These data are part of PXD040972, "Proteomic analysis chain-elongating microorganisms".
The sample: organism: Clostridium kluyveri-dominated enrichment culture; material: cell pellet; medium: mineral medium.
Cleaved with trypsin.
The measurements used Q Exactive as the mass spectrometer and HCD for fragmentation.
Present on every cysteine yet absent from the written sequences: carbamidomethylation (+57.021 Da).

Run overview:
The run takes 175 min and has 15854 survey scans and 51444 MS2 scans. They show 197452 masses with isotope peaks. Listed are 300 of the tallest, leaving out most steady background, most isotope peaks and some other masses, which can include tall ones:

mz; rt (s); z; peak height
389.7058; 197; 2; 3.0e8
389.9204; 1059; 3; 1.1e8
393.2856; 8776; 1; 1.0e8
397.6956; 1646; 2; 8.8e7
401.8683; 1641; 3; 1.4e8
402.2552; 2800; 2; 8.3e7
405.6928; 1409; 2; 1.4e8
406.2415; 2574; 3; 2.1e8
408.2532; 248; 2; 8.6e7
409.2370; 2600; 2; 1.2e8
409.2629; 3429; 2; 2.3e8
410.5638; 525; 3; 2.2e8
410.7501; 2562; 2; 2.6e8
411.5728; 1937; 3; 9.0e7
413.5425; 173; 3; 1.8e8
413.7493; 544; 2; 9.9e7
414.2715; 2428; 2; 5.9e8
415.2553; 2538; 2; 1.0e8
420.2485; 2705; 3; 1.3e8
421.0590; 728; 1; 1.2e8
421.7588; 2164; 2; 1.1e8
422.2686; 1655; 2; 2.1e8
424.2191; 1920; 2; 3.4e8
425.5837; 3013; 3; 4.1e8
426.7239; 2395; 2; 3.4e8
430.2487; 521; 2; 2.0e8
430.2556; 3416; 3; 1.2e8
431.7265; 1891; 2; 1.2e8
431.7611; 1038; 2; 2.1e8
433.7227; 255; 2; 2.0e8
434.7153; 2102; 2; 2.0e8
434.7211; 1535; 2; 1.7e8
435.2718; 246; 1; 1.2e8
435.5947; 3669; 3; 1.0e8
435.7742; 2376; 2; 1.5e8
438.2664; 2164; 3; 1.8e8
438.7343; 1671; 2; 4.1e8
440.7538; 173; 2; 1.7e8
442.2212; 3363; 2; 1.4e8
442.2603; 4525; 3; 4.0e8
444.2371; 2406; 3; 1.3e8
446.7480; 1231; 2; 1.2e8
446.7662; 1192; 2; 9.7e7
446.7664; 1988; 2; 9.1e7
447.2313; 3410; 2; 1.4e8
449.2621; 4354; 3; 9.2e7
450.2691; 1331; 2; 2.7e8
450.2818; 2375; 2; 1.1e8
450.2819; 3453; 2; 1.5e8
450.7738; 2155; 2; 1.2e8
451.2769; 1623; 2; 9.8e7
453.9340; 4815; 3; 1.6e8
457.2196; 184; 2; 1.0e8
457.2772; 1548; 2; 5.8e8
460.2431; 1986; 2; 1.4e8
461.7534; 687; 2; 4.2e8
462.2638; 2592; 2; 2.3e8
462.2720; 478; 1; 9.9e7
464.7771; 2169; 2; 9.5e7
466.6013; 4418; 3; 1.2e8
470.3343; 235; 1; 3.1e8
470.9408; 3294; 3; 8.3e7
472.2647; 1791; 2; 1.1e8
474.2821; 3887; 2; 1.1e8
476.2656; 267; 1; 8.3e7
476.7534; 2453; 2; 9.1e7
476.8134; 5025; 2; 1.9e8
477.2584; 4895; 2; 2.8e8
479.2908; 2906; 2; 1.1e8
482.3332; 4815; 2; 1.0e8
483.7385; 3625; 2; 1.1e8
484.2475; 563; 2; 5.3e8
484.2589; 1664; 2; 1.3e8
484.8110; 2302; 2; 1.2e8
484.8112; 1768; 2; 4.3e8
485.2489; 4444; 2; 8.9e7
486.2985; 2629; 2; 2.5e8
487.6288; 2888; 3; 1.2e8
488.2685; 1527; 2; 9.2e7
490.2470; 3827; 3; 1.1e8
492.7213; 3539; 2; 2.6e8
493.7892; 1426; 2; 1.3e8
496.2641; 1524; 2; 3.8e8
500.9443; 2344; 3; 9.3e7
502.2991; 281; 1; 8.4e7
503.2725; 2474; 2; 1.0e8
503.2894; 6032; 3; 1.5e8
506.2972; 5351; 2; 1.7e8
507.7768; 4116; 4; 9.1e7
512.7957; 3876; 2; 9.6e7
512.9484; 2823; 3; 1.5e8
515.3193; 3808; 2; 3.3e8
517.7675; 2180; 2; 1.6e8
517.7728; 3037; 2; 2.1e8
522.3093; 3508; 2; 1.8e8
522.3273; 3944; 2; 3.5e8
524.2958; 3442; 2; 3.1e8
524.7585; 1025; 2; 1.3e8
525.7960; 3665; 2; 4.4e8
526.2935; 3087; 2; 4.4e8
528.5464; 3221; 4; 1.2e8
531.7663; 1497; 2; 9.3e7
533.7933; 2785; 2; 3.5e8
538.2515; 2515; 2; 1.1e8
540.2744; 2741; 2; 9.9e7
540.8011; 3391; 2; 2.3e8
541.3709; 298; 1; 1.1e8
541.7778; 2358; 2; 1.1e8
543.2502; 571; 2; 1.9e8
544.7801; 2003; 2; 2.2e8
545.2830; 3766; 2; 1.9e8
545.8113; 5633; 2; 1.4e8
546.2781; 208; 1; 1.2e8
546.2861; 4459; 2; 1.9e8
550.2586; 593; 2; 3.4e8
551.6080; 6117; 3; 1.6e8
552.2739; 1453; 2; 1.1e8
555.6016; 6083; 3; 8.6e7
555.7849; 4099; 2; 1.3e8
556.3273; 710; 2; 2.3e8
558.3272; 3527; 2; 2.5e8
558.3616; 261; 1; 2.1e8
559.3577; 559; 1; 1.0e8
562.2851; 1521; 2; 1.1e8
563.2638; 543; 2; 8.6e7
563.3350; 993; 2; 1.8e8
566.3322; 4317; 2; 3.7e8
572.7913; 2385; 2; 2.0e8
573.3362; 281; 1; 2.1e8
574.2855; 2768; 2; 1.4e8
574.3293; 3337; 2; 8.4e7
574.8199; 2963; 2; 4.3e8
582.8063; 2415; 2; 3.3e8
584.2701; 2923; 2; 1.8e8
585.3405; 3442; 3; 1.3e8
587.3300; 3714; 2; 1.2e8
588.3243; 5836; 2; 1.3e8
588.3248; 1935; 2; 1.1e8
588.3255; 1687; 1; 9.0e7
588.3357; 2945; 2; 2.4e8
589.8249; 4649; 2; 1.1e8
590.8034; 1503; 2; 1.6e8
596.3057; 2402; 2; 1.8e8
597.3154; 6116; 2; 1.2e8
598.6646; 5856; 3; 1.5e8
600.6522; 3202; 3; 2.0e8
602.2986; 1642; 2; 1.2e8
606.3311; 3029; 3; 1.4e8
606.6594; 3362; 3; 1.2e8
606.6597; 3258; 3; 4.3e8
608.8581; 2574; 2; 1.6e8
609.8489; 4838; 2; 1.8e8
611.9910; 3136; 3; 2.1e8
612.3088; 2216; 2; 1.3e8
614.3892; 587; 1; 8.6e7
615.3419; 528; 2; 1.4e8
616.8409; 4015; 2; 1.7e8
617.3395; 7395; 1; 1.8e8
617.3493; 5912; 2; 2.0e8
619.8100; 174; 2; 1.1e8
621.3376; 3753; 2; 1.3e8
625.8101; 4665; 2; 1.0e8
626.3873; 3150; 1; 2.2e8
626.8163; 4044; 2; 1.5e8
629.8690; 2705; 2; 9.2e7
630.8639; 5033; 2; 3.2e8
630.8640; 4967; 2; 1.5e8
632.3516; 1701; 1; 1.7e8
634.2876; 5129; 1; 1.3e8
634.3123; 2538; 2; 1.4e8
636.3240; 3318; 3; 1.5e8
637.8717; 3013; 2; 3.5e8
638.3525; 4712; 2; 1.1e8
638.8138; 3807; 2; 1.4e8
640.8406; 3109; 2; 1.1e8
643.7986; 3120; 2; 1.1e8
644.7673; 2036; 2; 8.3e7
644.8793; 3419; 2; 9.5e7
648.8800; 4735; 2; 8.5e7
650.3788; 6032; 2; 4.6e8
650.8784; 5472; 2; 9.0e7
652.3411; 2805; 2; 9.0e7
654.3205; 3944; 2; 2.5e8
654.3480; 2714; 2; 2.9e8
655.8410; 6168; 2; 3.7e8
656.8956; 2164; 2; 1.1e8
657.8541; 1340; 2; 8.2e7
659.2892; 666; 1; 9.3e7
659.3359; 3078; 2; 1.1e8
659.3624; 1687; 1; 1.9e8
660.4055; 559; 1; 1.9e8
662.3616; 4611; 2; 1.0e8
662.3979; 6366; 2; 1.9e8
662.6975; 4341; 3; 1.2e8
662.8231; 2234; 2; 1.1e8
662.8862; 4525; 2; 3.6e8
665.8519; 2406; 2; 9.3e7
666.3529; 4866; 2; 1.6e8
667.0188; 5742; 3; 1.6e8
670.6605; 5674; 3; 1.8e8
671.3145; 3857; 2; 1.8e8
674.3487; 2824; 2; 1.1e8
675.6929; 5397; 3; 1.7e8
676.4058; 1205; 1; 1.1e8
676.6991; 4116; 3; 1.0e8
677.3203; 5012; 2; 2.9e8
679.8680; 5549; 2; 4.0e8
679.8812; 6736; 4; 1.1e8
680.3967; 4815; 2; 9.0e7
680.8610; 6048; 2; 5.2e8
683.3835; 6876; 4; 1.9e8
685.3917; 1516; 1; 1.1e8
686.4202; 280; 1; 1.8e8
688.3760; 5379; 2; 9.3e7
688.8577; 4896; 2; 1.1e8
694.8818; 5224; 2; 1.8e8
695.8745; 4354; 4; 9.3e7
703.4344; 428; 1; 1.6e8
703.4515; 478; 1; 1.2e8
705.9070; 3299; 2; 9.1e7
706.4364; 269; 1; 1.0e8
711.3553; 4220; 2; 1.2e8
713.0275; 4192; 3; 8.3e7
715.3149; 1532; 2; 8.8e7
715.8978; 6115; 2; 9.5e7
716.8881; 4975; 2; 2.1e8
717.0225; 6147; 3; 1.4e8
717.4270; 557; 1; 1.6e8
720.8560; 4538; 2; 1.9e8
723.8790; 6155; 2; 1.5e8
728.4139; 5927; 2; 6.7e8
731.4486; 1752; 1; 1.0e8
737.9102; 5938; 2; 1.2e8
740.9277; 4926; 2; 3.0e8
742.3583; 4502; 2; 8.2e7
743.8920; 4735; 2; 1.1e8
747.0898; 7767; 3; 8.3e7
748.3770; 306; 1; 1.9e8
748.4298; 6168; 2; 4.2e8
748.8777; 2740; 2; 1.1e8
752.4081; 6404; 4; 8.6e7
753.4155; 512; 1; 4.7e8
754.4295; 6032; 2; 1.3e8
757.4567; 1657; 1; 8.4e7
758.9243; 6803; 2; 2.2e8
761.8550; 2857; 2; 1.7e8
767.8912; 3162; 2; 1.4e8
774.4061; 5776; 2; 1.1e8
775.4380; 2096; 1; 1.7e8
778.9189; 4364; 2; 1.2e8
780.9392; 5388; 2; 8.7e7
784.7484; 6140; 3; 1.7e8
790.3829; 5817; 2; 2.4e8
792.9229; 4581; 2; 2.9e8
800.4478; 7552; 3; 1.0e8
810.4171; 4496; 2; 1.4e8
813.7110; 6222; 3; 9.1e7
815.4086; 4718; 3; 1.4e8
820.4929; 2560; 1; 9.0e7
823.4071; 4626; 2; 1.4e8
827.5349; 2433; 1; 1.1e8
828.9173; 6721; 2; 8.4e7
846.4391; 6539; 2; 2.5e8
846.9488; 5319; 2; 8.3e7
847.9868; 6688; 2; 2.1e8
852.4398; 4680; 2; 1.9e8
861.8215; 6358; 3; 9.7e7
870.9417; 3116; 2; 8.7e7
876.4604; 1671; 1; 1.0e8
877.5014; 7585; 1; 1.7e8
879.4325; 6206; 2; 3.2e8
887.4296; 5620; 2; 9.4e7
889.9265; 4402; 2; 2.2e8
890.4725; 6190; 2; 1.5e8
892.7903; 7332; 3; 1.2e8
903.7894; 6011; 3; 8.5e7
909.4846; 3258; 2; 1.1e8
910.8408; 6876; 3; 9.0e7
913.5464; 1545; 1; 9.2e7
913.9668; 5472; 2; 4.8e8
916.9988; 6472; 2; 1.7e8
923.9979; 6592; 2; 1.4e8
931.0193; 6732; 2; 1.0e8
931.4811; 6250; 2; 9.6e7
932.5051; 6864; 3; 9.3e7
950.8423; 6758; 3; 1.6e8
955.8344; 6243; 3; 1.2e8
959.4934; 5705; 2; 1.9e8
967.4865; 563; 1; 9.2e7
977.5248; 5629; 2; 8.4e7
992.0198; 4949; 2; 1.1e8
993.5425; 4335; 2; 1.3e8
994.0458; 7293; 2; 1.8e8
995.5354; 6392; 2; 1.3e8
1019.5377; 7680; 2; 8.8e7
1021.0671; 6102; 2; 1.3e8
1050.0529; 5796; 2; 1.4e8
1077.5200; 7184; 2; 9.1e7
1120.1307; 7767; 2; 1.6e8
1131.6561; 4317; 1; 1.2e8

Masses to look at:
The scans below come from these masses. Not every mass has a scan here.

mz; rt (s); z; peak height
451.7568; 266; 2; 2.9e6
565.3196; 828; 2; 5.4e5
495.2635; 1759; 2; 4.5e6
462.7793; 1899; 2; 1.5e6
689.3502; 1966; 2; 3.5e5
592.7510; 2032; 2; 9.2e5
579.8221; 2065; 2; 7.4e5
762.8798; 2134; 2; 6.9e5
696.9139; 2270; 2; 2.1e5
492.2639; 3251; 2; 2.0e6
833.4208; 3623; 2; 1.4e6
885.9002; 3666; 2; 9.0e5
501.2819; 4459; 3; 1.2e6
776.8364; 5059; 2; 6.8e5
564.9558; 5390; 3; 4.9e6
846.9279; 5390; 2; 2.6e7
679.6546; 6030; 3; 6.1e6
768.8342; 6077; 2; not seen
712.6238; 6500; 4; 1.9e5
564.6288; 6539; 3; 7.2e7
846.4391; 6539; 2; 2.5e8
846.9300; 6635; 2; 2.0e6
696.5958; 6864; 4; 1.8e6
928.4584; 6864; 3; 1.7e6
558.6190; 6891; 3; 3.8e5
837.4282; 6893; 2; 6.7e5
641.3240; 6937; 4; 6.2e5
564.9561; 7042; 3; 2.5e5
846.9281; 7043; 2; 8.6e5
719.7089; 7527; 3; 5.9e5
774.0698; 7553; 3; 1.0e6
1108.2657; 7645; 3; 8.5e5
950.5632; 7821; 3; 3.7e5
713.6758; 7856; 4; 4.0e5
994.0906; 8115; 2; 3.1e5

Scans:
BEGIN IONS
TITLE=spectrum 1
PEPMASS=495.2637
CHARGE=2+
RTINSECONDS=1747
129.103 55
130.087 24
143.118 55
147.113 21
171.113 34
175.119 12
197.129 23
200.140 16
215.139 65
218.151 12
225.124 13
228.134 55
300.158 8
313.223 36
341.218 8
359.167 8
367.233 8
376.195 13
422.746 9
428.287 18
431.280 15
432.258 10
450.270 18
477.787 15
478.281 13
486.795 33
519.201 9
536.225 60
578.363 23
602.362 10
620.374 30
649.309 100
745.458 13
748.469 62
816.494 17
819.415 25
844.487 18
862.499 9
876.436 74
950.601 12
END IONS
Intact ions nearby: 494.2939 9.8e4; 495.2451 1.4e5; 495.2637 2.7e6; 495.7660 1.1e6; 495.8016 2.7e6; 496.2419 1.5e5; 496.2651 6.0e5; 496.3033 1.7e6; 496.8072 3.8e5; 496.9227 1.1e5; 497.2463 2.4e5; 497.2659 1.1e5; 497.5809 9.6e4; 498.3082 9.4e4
Annotation:
143.118 a2
171.113 b2
175.119 y1
200.140 a3
228.134 b3
313.223 a4
341.218 b4
359.167 y3-NH3
376.195 y3
519.201 y4-NH3
536.225 y4
649.309 y5
819.415 y7
876.436 y8
Best candidate: LGGIICNSR
Estimated confidence: 0.80
Alternatives: LGGLICNSR (confidence 0.15)

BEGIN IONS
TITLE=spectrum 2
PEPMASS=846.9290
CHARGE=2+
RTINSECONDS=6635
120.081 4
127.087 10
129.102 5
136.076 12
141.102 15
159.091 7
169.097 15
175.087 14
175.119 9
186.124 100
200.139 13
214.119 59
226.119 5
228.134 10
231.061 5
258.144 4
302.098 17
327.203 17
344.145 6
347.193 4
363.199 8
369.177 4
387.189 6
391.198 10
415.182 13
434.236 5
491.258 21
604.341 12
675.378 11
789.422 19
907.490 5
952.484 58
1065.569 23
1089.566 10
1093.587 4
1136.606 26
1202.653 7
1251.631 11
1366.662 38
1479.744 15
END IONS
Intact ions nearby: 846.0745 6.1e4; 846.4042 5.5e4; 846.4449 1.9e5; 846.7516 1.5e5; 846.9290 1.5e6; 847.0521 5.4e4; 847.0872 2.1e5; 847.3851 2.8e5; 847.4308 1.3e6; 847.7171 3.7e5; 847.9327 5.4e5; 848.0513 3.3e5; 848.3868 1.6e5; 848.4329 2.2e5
Annotation:
136.076 imm(Y)
175.119 y1
186.124 a2
214.119 b2
231.061 internal N[+0.9840]D
302.098 internal N[+0.9840]DA
327.203 b3
344.145 internal IN[+0.9840]D
363.199 y3
391.198 internal IYN
415.182 internal IN[+0.9840]DA
434.236 y4
491.258 y5
604.341 y6
675.378 y7
789.422 y8
952.484 y9
1065.569 y10
1136.606 y11
1251.631 y12
1366.662 y13
1479.744 y14
Best candidate: NVIN[+0.9840]DAIYNALGASTR
Estimated confidence: 0.99
Alternatives: -

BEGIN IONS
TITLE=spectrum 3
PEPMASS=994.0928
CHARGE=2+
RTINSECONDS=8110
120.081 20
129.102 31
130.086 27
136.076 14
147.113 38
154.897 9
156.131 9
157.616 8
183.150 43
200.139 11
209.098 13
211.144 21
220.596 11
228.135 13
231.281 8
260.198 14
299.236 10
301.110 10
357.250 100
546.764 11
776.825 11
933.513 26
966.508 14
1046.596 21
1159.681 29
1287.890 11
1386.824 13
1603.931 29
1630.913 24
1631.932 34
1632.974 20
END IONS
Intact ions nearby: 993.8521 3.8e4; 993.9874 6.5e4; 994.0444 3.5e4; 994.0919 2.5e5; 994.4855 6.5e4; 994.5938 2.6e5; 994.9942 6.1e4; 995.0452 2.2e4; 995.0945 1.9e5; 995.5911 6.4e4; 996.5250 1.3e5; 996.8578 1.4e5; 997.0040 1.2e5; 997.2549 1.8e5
Annotation:
129.102 y1-H2O
130.086 y1-NH3
147.113 y1
183.150 internal PL-CO
200.139 internal LN-CO
211.144 internal PL
228.135 internal LN
260.198 y2
357.250 y3
933.513 b8
1046.596 b9
1159.681 b10
1386.824 b12
1630.913 b14
Best candidate: [-17.0265]-QDIRPLNIIILNLMPLK
Estimated confidence: 0.90
Alternatives: -

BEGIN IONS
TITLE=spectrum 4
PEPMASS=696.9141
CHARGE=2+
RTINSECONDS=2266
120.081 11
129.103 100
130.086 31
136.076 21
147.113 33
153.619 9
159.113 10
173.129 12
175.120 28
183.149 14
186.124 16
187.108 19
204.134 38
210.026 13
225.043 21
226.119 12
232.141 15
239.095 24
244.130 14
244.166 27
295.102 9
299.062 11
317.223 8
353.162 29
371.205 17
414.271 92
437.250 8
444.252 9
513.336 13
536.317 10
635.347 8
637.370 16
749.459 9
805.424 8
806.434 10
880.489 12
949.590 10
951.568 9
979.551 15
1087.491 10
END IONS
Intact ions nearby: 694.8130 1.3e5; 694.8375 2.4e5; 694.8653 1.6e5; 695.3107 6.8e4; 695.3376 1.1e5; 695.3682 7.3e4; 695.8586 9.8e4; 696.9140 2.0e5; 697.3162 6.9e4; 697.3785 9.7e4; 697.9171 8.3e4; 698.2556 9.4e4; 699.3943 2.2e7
Annotation:
129.103 y1-H2O
130.086 y1-NH3
147.113 y1
186.124 y2-H2O
187.108 a2
204.134 y2
317.223 y3
414.271 y4
437.250 internal SIVH
444.252 b4
513.336 y5
749.459 y7
880.489 b8
949.590 y9
951.568 a9
979.551 b9
Best candidate: VDKTSIVHVPIGK
Estimated confidence: 0.99
Alternatives: -

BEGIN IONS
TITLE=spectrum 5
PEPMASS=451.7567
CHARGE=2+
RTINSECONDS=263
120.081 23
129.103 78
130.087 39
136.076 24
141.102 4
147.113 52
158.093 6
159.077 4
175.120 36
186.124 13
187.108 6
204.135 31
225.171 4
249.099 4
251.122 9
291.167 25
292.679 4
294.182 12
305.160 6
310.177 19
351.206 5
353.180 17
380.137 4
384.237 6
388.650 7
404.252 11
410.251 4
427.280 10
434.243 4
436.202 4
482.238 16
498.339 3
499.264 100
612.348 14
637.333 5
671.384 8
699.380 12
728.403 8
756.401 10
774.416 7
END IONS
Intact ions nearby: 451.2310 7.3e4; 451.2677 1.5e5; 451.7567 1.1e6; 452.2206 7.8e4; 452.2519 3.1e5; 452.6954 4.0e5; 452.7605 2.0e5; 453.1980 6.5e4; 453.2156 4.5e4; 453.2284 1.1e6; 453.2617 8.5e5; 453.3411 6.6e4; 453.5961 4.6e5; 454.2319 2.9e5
Annotation:
129.103 y1-H2O
130.087 y1-NH3
147.113 y1
186.124 y2-H2O
187.108 y2-NH3
204.135 y2
291.167 y3
384.237 b3
404.252 y4
482.238 b4-NH3
499.264 b4
612.348 b5
671.384 a6
699.380 b6
728.403 y7-H2O
756.401 b7
Best candidate: RLNDISGK
Estimated confidence: 0.99
Alternatives: -

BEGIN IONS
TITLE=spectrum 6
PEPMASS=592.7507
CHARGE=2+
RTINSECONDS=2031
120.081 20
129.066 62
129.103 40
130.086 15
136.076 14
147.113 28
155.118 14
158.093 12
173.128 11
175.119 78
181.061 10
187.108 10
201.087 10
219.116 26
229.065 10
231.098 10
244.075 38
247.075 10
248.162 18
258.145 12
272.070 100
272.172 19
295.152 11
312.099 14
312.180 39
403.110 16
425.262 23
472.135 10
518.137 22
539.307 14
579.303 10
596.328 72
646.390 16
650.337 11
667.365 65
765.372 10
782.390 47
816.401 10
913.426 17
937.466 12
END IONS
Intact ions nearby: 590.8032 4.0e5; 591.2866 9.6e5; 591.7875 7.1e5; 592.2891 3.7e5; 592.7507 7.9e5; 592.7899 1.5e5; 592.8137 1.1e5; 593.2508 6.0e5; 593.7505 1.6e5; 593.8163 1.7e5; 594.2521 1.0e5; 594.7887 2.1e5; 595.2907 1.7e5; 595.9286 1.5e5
Annotation:
129.066 internal AG
158.093 y1-NH3
175.119 y1
244.075 a2
247.075 internal MD
272.070 b2
295.152 y2-NH3
312.180 y2
403.110 b3
425.262 y3
518.137 b4
539.307 y4
579.303 y5-NH3
596.328 y5
650.337 y6-NH3
667.365 y6
765.372 y7-NH3
782.390 y7
913.426 y8
Best candidate: [-17.0265]-QCMDAGNLHR
Estimated confidence: 0.99
Alternatives: -

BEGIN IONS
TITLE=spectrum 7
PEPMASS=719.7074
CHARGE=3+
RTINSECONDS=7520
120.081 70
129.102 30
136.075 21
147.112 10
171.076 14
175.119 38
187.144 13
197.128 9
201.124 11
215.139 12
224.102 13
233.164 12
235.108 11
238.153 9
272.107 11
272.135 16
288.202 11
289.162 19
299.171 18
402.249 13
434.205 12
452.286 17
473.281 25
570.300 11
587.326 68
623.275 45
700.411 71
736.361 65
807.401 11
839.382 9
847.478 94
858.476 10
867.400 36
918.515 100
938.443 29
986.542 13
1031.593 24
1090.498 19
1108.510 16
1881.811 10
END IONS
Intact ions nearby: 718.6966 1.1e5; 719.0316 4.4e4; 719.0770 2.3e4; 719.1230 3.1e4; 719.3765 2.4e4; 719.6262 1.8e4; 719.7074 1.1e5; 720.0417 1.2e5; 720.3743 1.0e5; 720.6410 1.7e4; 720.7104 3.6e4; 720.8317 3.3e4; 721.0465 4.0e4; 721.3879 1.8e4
Annotation:
120.081 imm(F)
129.102 a2
175.119 y1
187.144 internal TL-CO
197.128 internal TL-H2O
215.139 internal TL
272.135 y2-NH3
289.162 y2
299.171 internal INA
402.249 y3
434.205 b8++
473.281 y4
570.300 y5-NH3
587.326 y5
623.275 b6
700.411 y6
736.361 b7
847.478 y7
867.400 b8
918.515 y8
938.443 b9
1031.593 y9
1108.510 b11-H2O
Best candidate: GVHDDVIMASTLAFINALNR
Estimated confidence: 0.99
Alternatives: -

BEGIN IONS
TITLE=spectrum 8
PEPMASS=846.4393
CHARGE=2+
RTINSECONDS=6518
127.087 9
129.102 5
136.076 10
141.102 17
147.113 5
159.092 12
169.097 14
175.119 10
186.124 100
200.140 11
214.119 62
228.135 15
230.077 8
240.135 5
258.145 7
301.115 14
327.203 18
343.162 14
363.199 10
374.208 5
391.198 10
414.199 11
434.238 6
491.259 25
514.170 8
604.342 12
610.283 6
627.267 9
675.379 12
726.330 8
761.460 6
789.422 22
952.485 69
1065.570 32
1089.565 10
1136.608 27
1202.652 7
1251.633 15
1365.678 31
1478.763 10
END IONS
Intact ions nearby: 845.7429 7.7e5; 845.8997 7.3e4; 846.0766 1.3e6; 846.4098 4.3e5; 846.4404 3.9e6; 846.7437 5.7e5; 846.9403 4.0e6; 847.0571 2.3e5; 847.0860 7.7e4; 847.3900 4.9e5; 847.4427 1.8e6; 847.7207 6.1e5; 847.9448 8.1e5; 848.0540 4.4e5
Relative to scan 2, this peptide measures about 0.98 Da lighter. Recurring here: scan 2's y5, y6, y7, y8, y9, y10, y11 and y12. Moved by the same mass: scan 2's y13 to 1365.678, y14 to 1478.763.
Annotation:
136.076 imm(Y)
175.119 y1
186.124 a2
200.140 internal IN-CO
214.119 b2
228.135 internal IN
230.077 internal ND
301.115 internal NDA
327.203 b3
343.162 internal IND
363.199 y3
391.198 internal IYN
414.199 internal INDA
434.238 y4
491.259 y5
604.342 y6
610.283 b6-NH3
675.379 y7
789.422 y8
952.485 y9
1065.570 y10
1136.608 y11
1251.633 y12
1365.678 y13
1478.763 y14
Best candidate: NVINDAIYNALGASTR
Estimated confidence: 0.99
Alternatives: -

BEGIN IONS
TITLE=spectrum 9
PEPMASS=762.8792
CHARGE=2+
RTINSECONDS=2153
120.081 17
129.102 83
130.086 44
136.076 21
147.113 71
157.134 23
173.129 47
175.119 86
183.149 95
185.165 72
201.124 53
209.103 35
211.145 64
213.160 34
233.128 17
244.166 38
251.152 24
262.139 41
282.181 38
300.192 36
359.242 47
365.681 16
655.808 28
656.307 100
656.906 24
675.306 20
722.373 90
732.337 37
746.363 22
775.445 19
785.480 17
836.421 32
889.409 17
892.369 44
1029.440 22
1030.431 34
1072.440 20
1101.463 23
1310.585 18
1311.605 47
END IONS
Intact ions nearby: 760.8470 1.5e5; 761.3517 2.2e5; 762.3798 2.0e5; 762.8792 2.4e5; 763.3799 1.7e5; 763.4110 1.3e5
Annotation:
129.102 y1-H2O
130.086 y1-NH3
147.113 y1
185.165 a2
213.160 b2
262.139 y2
282.181 internal PIA
655.808 y12++
656.307 y12++ isotope
675.306 y6
732.337 y7
892.369 y8
1029.440 y9
1310.585 y12
Best candidate: VIPIAHCGPGCVDK picked at isotope +2
Estimated confidence: 0.99
Alternatives: -

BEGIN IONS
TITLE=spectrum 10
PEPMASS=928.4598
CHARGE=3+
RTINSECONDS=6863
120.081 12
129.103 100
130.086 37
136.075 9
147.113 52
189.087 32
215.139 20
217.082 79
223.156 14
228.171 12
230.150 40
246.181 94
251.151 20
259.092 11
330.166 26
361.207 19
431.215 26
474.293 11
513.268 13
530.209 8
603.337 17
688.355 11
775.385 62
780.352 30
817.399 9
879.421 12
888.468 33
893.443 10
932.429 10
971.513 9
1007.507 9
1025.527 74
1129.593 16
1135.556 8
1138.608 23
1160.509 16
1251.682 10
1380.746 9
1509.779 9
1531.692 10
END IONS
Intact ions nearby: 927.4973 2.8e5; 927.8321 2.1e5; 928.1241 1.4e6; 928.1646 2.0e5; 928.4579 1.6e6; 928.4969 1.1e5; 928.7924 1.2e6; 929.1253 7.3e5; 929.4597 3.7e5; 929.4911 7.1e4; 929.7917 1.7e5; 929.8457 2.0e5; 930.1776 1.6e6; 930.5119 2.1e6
Annotation:
129.103 y1-H2O
130.086 y1-NH3
147.113 y1
189.087 a2
215.139 internal IT
217.082 b2
223.156 internal IH-CO
228.171 y2-H2O
230.150 internal TK
246.181 y2
251.151 internal IH
259.092 internal EE
330.166 b3
361.207 y3
431.215 b4
474.293 y4
513.268 y9++
603.337 y5
688.355 b6
775.385 y7
817.399 b7
879.421 b15++
888.468 y8
932.429 b8
1007.507 y9-H2O
1025.527 y9
1138.608 y10
1160.509 b10
1251.682 y11
1380.746 y12
1509.779 y13
1531.692 b13
Best candidate: SEITKEEDNNLEELIHIGDELDVK picked at isotope +1
Estimated confidence: 0.99
Alternatives: -

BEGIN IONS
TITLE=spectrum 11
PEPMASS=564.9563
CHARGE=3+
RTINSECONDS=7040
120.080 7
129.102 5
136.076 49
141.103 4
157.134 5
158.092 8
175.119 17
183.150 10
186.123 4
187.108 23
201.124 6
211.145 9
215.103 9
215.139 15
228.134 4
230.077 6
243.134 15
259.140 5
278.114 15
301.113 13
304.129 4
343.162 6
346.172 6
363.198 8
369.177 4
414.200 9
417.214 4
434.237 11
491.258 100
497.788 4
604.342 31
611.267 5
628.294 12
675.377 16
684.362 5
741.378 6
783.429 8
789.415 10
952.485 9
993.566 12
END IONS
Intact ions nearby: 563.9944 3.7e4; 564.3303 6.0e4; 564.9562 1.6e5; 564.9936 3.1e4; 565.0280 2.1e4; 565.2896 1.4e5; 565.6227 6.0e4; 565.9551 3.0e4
Same neutral mass as scan 2, at another charge, but 7 min later. A modification may sit on another residue here, which would move the fragments between the two sites. Recurring here: that scan's y1, y3, y4, y5, y6, y7, y8 and y9.
Annotation:
136.076 imm(Y)
158.092 y1-NH3
175.119 y1
187.108 a2
215.103 b2
228.134 internal IN
230.077 internal ND
259.140 y2-NH3
278.114 internal YN
301.113 internal NDA
343.162 internal IND
346.172 y3-NH3
363.198 y3
414.200 internal INDA
417.214 y4-NH3
434.237 y4
491.258 y5
604.342 y6
611.267 b6-NH3
628.294 b6
675.377 y7
741.378 b7
789.415 y8
952.485 y9
Best candidate: N[+0.9840]VINDAIYNALGASTR
Estimated confidence: 0.95
Alternatives: -

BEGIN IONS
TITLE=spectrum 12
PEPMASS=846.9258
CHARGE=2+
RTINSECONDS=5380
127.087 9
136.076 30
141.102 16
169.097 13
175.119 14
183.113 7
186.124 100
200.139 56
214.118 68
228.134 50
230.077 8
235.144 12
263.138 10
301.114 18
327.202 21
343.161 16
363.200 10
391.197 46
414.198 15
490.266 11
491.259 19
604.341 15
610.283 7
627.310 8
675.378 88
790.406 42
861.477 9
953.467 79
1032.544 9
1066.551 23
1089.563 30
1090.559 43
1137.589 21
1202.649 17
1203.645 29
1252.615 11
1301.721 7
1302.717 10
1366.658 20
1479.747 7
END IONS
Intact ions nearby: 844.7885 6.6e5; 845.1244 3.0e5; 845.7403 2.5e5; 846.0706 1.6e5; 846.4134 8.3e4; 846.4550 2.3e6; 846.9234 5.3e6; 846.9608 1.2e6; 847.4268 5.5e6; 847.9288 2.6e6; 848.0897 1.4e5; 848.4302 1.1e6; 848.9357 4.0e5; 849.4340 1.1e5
The same precursor as scan 2, but 21 min earlier. A modification may sit on another residue here, which would move the fragments between the two sites. The peaks in common include that scan's b3, y1, y3, y5, y6, y7, y13 and y14.
Annotation:
136.076 imm(Y)
175.119 y1
186.124 a2
200.139 internal IN-CO
214.118 b2
228.134 internal IN
230.077 internal ND
301.114 internal NDA
327.202 b3
343.161 internal IND
363.200 y3
414.198 internal INDA
491.259 y5
604.341 y6
610.283 b6-NH3
627.310 b6
675.378 y7
790.406 y8
953.467 y9
1066.551 y10
1137.589 y11
1252.615 y12
1366.658 y13
1479.747 y14
Best candidate: NVINDAIYN[+0.9840]ALGASTR
Estimated confidence: 0.99
Alternatives: -

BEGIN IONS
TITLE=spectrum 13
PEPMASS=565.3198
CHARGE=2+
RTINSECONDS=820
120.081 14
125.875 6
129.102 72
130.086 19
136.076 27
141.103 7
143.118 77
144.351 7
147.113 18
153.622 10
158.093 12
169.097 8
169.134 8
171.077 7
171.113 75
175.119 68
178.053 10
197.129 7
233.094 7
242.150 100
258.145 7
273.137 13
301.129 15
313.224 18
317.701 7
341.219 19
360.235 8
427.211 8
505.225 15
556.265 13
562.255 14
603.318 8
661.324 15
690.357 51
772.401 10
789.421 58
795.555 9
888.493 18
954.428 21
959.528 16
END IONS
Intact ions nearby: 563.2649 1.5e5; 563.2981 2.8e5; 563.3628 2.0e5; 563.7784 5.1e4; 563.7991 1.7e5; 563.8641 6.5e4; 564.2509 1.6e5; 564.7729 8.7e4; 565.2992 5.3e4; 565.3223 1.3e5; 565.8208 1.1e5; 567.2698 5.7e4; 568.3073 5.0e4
Annotation:
129.102 y1-H2O
130.086 y1-NH3
143.118 a2
147.113 y1
171.113 b2
242.150 b3
313.224 a4
341.219 b4
360.235 y3
603.318 y5
690.357 y6
772.401 y7-NH3
789.421 y7
888.493 y8
959.528 y9
Best candidate: GLAVVSNEGRK
Estimated confidence: 0.99
Alternatives: -

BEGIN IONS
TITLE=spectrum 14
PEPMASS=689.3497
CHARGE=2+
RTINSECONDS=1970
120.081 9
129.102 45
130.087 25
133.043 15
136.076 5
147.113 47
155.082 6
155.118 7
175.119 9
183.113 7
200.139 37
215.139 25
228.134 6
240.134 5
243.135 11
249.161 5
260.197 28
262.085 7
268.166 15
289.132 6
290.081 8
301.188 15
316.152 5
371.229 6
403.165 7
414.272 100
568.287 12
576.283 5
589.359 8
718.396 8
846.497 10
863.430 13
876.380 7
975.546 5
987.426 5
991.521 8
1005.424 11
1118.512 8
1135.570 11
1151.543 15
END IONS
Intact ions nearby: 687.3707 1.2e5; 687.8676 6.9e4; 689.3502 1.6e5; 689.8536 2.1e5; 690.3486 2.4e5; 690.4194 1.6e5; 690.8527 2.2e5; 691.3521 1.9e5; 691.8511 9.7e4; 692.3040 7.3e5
Annotation:
129.102 y1-H2O
130.087 y1-NH3
133.043 imm(C(cam))
147.113 y1
215.139 a2
243.135 b2
260.197 y2
403.165 b3
568.287 y9++
589.359 y5
718.396 y6
846.497 y7
876.380 b7
975.546 y8
1005.424 b8
1118.512 b9
1135.570 y9
Best candidate: LECEKESEILK
Estimated confidence: 0.99
Alternatives: -

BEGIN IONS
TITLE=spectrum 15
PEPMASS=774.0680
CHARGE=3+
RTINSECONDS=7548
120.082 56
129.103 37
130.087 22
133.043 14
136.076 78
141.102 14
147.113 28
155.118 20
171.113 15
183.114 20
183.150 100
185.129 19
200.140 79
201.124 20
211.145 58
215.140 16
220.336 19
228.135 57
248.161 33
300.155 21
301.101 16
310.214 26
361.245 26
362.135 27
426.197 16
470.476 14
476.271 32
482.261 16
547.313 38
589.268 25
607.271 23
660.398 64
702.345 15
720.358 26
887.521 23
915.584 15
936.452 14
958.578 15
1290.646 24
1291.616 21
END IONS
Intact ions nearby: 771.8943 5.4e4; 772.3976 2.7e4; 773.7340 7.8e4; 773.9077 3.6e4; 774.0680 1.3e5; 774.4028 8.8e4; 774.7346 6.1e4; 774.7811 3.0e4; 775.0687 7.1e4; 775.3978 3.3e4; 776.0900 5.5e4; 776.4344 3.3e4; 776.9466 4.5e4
Annotation:
129.103 y1-H2O
130.087 y1-NH3
133.043 imm(C(cam))
136.076 imm(Y)
147.113 y1
183.150 internal IP-CO
185.129 internal IA
200.140 a2
211.145 internal IP
215.140 internal LT
228.135 b2
248.161 y2
300.155 internal IAD
310.214 internal PIV
361.245 y3
426.197 b4-H2O
476.271 y4
482.261 internal PIVGD
547.313 y5
589.268 b5-H2O
607.271 b5
660.398 y6
702.345 b6-H2O
720.358 b6
887.521 y8
1290.646 y12
Best candidate: NLDTYIPIVGDCANIIADLTK picked at isotope +1
Estimated confidence: 0.99
Alternatives: -

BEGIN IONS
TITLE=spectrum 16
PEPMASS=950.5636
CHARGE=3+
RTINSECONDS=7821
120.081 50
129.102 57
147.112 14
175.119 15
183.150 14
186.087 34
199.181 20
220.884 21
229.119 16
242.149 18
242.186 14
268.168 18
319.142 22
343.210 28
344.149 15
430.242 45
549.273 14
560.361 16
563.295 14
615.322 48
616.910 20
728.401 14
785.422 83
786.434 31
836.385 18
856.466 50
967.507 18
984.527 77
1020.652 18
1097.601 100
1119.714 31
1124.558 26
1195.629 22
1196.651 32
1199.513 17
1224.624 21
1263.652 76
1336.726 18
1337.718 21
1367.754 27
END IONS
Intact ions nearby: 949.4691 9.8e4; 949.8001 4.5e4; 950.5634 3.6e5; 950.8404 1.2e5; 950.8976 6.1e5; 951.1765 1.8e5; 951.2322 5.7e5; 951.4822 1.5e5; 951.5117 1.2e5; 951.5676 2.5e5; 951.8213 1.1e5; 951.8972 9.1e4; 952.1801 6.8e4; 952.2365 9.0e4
Annotation:
120.081 imm(F)
129.102 y1-H2O
147.112 y1
242.186 b2
560.361 b11++
616.910 b12++
1020.652 b10
1119.714 b11
1263.652 y12
Best candidate: KLIDIAVPLGVIAGLIPSTNPTSTAIFK
Estimated confidence: 0.60
Alternatives: -
Another precursor seems to contribute: ANVKPEQIDEVIFGNVIQAGLGQSPAR [z=3] - y1 175.119, b2 186.087, y3 343.210, y4 430.242, y6 615.322, y7 728.401, y8 785.422, y9 856.466, y10 984.527, y11 1097.601, b10 1124.558

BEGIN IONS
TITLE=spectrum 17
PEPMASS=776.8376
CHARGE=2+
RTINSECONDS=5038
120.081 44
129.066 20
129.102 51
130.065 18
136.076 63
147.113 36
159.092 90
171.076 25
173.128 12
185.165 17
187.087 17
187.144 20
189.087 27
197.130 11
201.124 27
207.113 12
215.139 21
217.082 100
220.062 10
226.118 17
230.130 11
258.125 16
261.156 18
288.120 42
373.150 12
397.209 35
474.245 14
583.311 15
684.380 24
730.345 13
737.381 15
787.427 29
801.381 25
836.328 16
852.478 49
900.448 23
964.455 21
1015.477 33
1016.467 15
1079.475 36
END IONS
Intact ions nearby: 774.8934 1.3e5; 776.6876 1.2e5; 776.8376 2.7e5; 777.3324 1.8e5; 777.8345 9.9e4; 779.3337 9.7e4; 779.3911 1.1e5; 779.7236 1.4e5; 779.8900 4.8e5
Annotation:
129.102 y1-H2O
136.076 imm(Y)
147.113 y1
159.092 imm(W)
189.087 a2
217.082 b2
230.130 internal AW-CO
258.125 internal AW
288.120 b3
373.150 internal DAW
397.209 y3
583.311 y5
730.345 y6
737.381 y7-CH4SO
801.381 y7
900.448 y8-CH4SO
964.455 y8
1015.477 y9-CH4SO
1079.475 y9
Best candidate: TDAWDYAM[+15.9949]SVSYK
Estimated confidence: 0.99
Alternatives: -

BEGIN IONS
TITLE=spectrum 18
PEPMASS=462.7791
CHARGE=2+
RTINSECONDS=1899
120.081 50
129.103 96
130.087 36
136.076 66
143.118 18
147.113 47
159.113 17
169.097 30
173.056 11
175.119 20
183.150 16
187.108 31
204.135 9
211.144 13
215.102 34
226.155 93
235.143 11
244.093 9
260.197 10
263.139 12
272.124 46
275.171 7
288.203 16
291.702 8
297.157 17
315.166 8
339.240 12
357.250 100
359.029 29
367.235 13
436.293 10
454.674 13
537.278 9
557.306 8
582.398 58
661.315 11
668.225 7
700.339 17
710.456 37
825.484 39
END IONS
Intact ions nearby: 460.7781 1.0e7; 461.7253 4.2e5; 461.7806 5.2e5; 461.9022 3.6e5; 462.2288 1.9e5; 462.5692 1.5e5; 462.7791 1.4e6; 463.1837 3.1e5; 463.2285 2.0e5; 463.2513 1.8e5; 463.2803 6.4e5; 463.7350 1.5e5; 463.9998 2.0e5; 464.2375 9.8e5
Annotation:
129.103 y1-H2O
130.087 y1-NH3
147.113 y1
169.097 internal AP
173.056 internal DG
183.150 internal PL-CO
187.108 a2
211.144 internal PL
215.102 b2
226.155 internal PK
244.093 internal DGA
260.197 y2
272.124 b3
291.702 y5++
339.240 y3-H2O
357.250 y3
436.293 internal PKPL
582.398 y5
710.456 y7
825.484 y8
Best candidate: VDGAPKPLK
Estimated confidence: 0.99
Alternatives: -

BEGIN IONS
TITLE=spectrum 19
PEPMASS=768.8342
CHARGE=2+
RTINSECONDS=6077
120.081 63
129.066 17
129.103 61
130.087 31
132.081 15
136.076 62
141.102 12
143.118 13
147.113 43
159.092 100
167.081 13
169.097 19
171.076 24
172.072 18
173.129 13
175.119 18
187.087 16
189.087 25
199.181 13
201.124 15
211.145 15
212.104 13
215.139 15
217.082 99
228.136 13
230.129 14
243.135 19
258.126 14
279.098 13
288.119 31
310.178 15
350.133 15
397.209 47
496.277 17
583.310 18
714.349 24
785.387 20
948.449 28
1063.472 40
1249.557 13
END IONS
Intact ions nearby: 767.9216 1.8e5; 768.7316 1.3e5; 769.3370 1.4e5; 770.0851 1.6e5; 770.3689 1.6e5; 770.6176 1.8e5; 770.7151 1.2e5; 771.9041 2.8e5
Relative to scan 17, this peptide measures about 16.01 Da lighter. Recurring here: scan 17's b2, b3, y1, y3 and y5. Moved by the same mass: that scan's y6 to 714.349, y7 to 785.387, y8 to 948.449, y9 to 1063.472.
Annotation:
129.103 y1-H2O
130.087 y1-NH3
136.076 imm(Y)
147.113 y1
159.092 imm(W)
189.087 a2
217.082 b2
230.129 internal AW-CO
258.126 internal AW
279.098 internal DY
288.119 b3
310.178 y2
350.133 internal DYA
397.209 y3
496.277 y4
583.310 y5
714.349 y6
785.387 y7
948.449 y8
1063.472 y9
1249.557 y10
Best candidate: TDAWDYAMSVSYK
Estimated confidence: 0.99
Alternatives: -

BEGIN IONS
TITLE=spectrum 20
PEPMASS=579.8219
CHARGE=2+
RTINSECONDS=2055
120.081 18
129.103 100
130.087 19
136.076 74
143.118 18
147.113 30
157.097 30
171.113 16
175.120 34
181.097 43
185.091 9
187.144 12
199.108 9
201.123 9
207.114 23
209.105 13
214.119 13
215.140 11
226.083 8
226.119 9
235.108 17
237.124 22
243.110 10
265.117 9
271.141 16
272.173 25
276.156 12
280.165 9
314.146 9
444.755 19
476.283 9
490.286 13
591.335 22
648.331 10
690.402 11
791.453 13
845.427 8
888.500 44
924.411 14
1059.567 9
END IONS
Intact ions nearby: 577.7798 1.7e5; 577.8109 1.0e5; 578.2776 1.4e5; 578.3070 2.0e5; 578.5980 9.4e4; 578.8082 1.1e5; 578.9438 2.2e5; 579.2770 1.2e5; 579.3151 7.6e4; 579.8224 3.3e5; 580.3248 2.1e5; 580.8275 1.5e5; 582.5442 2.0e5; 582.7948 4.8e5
Annotation:
129.103 a2
130.087 y1-NH3
147.113 y1
157.097 b2
171.113 internal PT-CO
181.097 internal PT-H2O
187.144 internal TL-CO
199.108 internal PT
201.123 internal TV
215.140 internal TL
271.141 b3
276.156 y2
444.755 y8++
490.286 y4
591.335 y5
690.402 y6
791.453 y7
888.500 y8
1059.567 y10
Best candidate: VGNPTVTTLEK
Estimated confidence: 0.75
Alternatives: -

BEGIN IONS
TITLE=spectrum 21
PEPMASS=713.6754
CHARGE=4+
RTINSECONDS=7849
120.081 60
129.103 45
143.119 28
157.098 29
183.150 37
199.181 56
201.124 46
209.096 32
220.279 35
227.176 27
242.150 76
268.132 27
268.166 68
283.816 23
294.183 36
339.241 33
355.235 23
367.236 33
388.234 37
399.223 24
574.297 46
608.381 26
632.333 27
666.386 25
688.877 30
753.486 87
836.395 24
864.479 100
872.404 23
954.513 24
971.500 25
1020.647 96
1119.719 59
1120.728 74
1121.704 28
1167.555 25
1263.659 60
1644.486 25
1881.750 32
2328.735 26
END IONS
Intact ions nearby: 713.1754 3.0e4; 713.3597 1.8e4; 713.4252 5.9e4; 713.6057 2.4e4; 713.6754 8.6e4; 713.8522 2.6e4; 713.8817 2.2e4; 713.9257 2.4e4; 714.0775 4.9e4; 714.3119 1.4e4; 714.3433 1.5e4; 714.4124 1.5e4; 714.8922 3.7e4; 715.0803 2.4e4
Annotation:
120.081 imm(F)
129.103 y1-H2O
242.150 internal IAG
268.166 internal AVP
294.183 y2
355.235 internal IAGL
367.236 internal VPLG
399.223 internal DIAV
608.381 b12-NH3++
632.333 y12++
666.386 y6
688.877 y13++
753.486 b7
864.479 y8
1020.647 b10
1119.719 b11
1120.728 b11 isotope
1263.659 y12
Best candidate: KLIDIAVPLGVIAGLIPSTNPTSTAIFK picked at isotope +2
Estimated confidence: 0.90
Alternatives: -

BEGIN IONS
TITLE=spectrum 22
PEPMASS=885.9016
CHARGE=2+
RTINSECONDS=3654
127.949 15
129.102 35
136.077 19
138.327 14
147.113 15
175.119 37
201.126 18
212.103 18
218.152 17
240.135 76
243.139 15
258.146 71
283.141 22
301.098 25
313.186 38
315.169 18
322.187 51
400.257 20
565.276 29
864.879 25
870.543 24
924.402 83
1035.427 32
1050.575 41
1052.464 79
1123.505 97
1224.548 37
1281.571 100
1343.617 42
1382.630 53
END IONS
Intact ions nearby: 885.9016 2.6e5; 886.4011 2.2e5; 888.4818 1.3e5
Annotation:
175.119 y1
201.126 b2
240.135 b3-H2O
258.146 b3
322.187 y2
565.276 y4
924.402 y7
1035.427 y8-NH3
1052.464 y8
1123.505 y9
1224.548 y10
1281.571 y11
1382.630 y12
Best candidate: LSGMTGTAQTEENEFR
Estimated confidence: 0.99
Alternatives: -

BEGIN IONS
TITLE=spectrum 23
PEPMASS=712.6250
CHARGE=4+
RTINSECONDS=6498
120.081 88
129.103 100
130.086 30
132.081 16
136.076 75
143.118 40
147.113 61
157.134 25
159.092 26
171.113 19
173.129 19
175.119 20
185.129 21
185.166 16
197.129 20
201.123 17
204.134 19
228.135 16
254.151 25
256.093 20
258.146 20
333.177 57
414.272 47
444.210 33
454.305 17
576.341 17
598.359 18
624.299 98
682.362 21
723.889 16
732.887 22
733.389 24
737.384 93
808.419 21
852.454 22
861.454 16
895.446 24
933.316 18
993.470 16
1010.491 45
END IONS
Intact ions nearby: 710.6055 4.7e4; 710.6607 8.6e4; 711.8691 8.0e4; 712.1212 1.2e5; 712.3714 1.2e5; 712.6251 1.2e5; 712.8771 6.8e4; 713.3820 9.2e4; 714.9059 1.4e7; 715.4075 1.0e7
Annotation:
129.103 y1-H2O
130.086 y1-NH3
136.076 imm(Y)
143.118 internal GL-CO
147.113 y1
157.134 internal IA-CO
171.113 internal GL
173.129 internal IS-CO
185.129 internal IA
201.123 internal IS
258.146 y2-H2O
333.177 y3
444.210 y4-NH3
598.359 b6
624.299 y5
682.362 b13++
723.889 b14-H2O++
732.887 b14++
733.389 b14++ isotope
737.384 y6
808.419 y7
852.454 b17-H2O++
861.454 b17++
895.446 y8
1010.491 y9
Best candidate: KAGLDIIAITDHDTISGIDSALYQGEK picked at isotope +3
Estimated confidence: 0.90
Alternatives: -

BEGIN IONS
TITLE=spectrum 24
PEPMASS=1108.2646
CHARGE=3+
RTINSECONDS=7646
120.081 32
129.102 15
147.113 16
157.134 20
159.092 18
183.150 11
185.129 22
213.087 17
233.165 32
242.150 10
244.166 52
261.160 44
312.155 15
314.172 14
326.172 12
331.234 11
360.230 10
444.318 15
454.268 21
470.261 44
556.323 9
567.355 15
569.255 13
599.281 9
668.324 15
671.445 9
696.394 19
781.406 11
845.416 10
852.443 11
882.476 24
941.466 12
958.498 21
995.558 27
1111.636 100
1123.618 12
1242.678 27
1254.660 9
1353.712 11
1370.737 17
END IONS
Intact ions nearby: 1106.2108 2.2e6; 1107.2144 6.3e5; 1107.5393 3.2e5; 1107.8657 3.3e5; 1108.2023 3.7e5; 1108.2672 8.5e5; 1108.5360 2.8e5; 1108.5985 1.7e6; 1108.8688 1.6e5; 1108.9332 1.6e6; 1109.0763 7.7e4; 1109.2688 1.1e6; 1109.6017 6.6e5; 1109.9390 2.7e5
Annotation:
120.081 imm(F)
129.102 y1-H2O
147.113 y1
157.134 internal LA-CO
159.092 imm(W)
185.129 internal LA
213.087 internal PD
233.165 a2
242.150 internal IQ
261.160 b2
312.155 internal PDV
326.172 internal PID
331.234 y3
360.230 b3
444.318 y4
454.268 internal PIDK
470.261 internal EQVL
556.323 y10++
567.355 internal PIDKI
569.255 internal PDVEQ
668.324 internal PDVEQV
671.445 y6
696.394 internal PIDKIE
845.416 b7
941.466 b8-NH3
958.498 b8
1111.636 y10
1242.678 y11
1370.737 y12
Best candidate: LFVEQNNIPIDKIEWIQMPDVEQVLALK
Estimated confidence: 0.90
Alternatives: -

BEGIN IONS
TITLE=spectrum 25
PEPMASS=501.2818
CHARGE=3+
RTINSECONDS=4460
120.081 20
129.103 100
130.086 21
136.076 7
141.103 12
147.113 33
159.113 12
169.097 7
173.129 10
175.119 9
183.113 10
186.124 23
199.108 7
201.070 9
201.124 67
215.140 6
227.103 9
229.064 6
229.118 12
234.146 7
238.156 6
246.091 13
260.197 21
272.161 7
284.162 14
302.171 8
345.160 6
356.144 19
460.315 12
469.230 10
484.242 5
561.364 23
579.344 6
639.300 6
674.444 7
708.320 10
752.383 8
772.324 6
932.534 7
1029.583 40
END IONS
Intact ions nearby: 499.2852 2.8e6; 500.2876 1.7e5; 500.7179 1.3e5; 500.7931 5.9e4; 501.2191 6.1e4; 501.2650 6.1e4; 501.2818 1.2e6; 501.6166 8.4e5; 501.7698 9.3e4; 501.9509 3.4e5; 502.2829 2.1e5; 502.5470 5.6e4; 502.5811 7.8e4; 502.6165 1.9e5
Annotation:
129.103 y1-H2O
130.086 y1-NH3
147.113 y1
229.064 b2-NH3
246.091 b2
260.197 y2
284.162 internal ITS-H2O
302.171 internal ITS
345.160 b3
356.144 internal PEE
460.315 y4
469.230 internal PEEI
484.242 internal KPEE
561.364 y5
579.344 y10++
674.444 y6
932.534 y8
1029.583 y9
Best candidate: MNVKPEEITSIIK
Estimated confidence: 0.99
Alternatives: -

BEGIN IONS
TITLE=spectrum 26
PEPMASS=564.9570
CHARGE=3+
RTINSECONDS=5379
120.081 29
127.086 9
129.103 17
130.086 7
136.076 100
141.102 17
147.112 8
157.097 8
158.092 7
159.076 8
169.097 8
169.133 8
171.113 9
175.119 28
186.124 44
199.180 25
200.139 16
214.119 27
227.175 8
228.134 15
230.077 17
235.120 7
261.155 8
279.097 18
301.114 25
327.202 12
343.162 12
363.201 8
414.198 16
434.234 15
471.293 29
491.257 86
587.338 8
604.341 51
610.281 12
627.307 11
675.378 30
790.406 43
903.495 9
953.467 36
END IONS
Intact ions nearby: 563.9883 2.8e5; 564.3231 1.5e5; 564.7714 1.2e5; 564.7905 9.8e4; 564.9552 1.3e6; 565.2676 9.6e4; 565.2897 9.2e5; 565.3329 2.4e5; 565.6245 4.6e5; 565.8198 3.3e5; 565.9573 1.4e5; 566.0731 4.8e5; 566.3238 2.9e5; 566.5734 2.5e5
The same precursor as scan 11, but 28 min earlier. A modification may sit on another residue here, which would move the fragments between the two sites. Recurring here: that scan's y1, y3, y4, y5, y6 and y7.
Annotation:
136.076 imm(Y)
158.092 y1-NH3
159.076 internal AS
171.113 internal LG
175.119 y1
186.124 a2
200.139 internal IN-CO
214.119 b2
228.134 internal IN
230.077 internal ND
279.097 internal YN[+0.9840]
301.114 internal NDA
327.202 b3
343.162 internal IND
363.201 y3
414.198 internal INDA
434.234 y4
491.257 y5
604.341 y6
610.281 b6-NH3
627.307 b6
675.378 y7
790.406 y8
953.467 y9
Best candidate: NVINDAIYN[+0.9840]ALGASTR
Estimated confidence: 0.99
Alternatives: -

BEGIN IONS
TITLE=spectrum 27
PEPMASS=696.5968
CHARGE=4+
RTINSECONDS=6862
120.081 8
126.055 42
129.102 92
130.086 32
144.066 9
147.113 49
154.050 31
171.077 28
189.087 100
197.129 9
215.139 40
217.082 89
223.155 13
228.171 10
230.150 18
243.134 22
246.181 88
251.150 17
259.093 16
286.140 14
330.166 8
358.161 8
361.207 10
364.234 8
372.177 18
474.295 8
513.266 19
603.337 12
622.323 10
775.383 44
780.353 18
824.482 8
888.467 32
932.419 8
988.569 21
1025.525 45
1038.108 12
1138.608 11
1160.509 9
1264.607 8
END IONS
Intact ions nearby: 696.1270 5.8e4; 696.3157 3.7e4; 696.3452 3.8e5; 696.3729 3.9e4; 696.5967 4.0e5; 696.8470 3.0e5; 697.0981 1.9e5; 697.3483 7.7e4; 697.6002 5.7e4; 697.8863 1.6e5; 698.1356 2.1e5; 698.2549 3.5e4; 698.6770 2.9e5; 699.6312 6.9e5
Annotation:
129.102 y1-H2O
130.086 y1-NH3
147.113 y1
189.087 a2
197.129 internal IT-H2O
215.139 internal IT
217.082 b2
223.155 internal IH-CO
228.171 y2-H2O
230.150 internal TK
243.134 internal EI
246.181 y2
251.150 internal IH
259.093 internal EE
286.140 internal IGD
330.166 b3
358.161 internal DEL
361.207 y3
364.234 internal LIH
372.177 internal LEE
474.295 y4
513.266 y9++
603.337 y5
775.383 y7
888.467 y8
932.419 b8
1025.525 y9
1138.608 y10
1160.509 b10
Best candidate: SEITKEEDNNLEELIHIGDELDVK picked at isotope +1
Estimated confidence: 0.98
Alternatives: -

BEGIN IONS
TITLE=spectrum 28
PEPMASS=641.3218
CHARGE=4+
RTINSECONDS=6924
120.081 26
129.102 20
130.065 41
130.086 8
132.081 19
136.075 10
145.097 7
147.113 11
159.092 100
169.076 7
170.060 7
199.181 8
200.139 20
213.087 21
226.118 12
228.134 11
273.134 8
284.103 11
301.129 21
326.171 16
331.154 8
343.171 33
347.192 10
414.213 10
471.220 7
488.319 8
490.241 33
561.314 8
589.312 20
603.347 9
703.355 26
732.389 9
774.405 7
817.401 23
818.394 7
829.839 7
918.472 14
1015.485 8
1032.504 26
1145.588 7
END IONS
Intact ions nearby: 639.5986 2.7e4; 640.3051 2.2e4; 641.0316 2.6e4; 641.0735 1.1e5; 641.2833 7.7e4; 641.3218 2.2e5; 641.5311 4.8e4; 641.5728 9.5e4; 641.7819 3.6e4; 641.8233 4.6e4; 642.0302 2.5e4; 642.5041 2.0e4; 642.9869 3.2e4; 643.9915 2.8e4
Annotation:
120.081 imm(F)
129.102 y1-H2O
130.086 y1-NH3
147.113 y1
159.092 imm(W)
200.139 internal NL-CO
228.134 internal NL
273.134 internal NW-CO
301.129 internal NW
343.171 b3
414.213 internal WNL
488.319 y4
490.241 b4
561.314 a5
589.312 b5
603.347 y5
703.355 b6
732.389 y6
817.401 b7
918.472 y7
1015.485 y8-NH3
1032.504 y8
1145.588 y9
Best candidate: RADFVNNWWNLINWEDVNKK picked at isotope +1
Estimated confidence: 0.90
Alternatives: RADFVNNWWN[+0.9840]LINWEDVNKK (confidence 0.05)

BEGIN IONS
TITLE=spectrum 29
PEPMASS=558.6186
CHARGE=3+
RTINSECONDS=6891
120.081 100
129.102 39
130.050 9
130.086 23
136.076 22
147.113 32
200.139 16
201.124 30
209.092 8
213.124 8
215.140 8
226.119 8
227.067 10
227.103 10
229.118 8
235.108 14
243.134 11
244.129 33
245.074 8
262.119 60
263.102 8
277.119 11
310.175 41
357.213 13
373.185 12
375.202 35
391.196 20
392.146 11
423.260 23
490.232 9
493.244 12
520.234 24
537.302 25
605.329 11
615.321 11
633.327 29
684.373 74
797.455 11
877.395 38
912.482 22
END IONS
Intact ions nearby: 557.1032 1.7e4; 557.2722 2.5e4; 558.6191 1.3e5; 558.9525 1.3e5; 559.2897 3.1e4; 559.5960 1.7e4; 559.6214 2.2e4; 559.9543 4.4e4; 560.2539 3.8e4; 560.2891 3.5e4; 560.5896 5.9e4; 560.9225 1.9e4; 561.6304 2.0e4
Annotation:
120.081 imm(F)
129.102 y1-H2O
130.086 y1-NH3
136.076 imm(Y)
147.113 y1
201.124 internal DI-CO
215.140 internal EL-CO
226.119 b2-H2O
227.067 internal ED-H2O
227.103 b2-NH3
229.118 internal DI
235.108 internal DF-CO
243.134 internal EL
244.129 b2
245.074 internal ED
262.119 internal FN
263.102 internal DF
277.119 internal FE
310.175 y2
373.185 b3-H2O
375.202 internal IFN
391.196 b3
392.146 internal DFE
423.260 y3
490.232 internal DIFN
520.234 b4
537.302 y4
605.329 a5
615.321 b5-H2O
633.327 b5
684.373 y5
797.455 y6
877.395 b7
912.482 y7
Best candidate: KDFELEDIFNLYK
Estimated confidence: 0.99
Alternatives: -

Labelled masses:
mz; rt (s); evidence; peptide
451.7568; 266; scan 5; RLNDISGK
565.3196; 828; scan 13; GLAVVSNEGRK
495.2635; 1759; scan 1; LGGIICNSR (I or L uncertain)
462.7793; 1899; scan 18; VDGAPKPLK
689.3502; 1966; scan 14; LECEKESEILK
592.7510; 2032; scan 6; [-17.0265]-QCMDAGNLHR
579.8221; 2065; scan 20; VGNPTVTTLEK (uncertain)
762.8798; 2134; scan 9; VIPIAHCGPGCVDK picked at isotope +2
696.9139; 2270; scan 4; VDKTSIVHVPIGK
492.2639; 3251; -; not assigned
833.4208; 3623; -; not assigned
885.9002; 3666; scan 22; LSGMTGTAQTEENEFR
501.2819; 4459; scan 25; MNVKPEEITSIIK
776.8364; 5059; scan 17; TDAWDYAM[+15.9949]SVSYK
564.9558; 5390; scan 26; NVINDAIYN[+0.9840]ALGASTR
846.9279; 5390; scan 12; NVINDAIYN[+0.9840]ALGASTR
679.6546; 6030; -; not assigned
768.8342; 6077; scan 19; TDAWDYAMSVSYK
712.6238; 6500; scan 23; KAGLDIIAITDHDTISGIDSALYQGEK picked at isotope +3
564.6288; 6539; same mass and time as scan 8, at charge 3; NVINDAIYNALGASTR
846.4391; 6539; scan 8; NVINDAIYNALGASTR
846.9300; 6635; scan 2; NVIN[+0.9840]DAIYNALGASTR
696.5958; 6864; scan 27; SEITKEEDNNLEELIHIGDELDVK picked at isotope +1
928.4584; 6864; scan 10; SEITKEEDNNLEELIHIGDELDVK picked at isotope +1
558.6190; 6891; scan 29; KDFELEDIFNLYK
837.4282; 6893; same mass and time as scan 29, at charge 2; KDFELEDIFNLYK
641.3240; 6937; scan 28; RADFVNNWWNLINWEDVNKK picked at isotope +1
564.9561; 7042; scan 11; N[+0.9840]VINDAIYNALGASTR
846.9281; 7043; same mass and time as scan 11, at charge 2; N[+0.9840]VINDAIYNALGASTR
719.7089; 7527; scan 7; GVHDDVIMASTLAFINALNR
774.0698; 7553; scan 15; NLDTYIPIVGDCANIIADLTK picked at isotope +1
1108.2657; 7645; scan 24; LFVEQNNIPIDKIEWIQMPDVEQVLALK
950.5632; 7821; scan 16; KLIDIAVPLGVIAGLIPSTNPTSTAIFK (uncertain)
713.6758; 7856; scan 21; KLIDIAVPLGVIAGLIPSTNPTSTAIFK picked at isotope +2
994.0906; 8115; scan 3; [-17.0265]-QDIRPLNIIILNLMPLK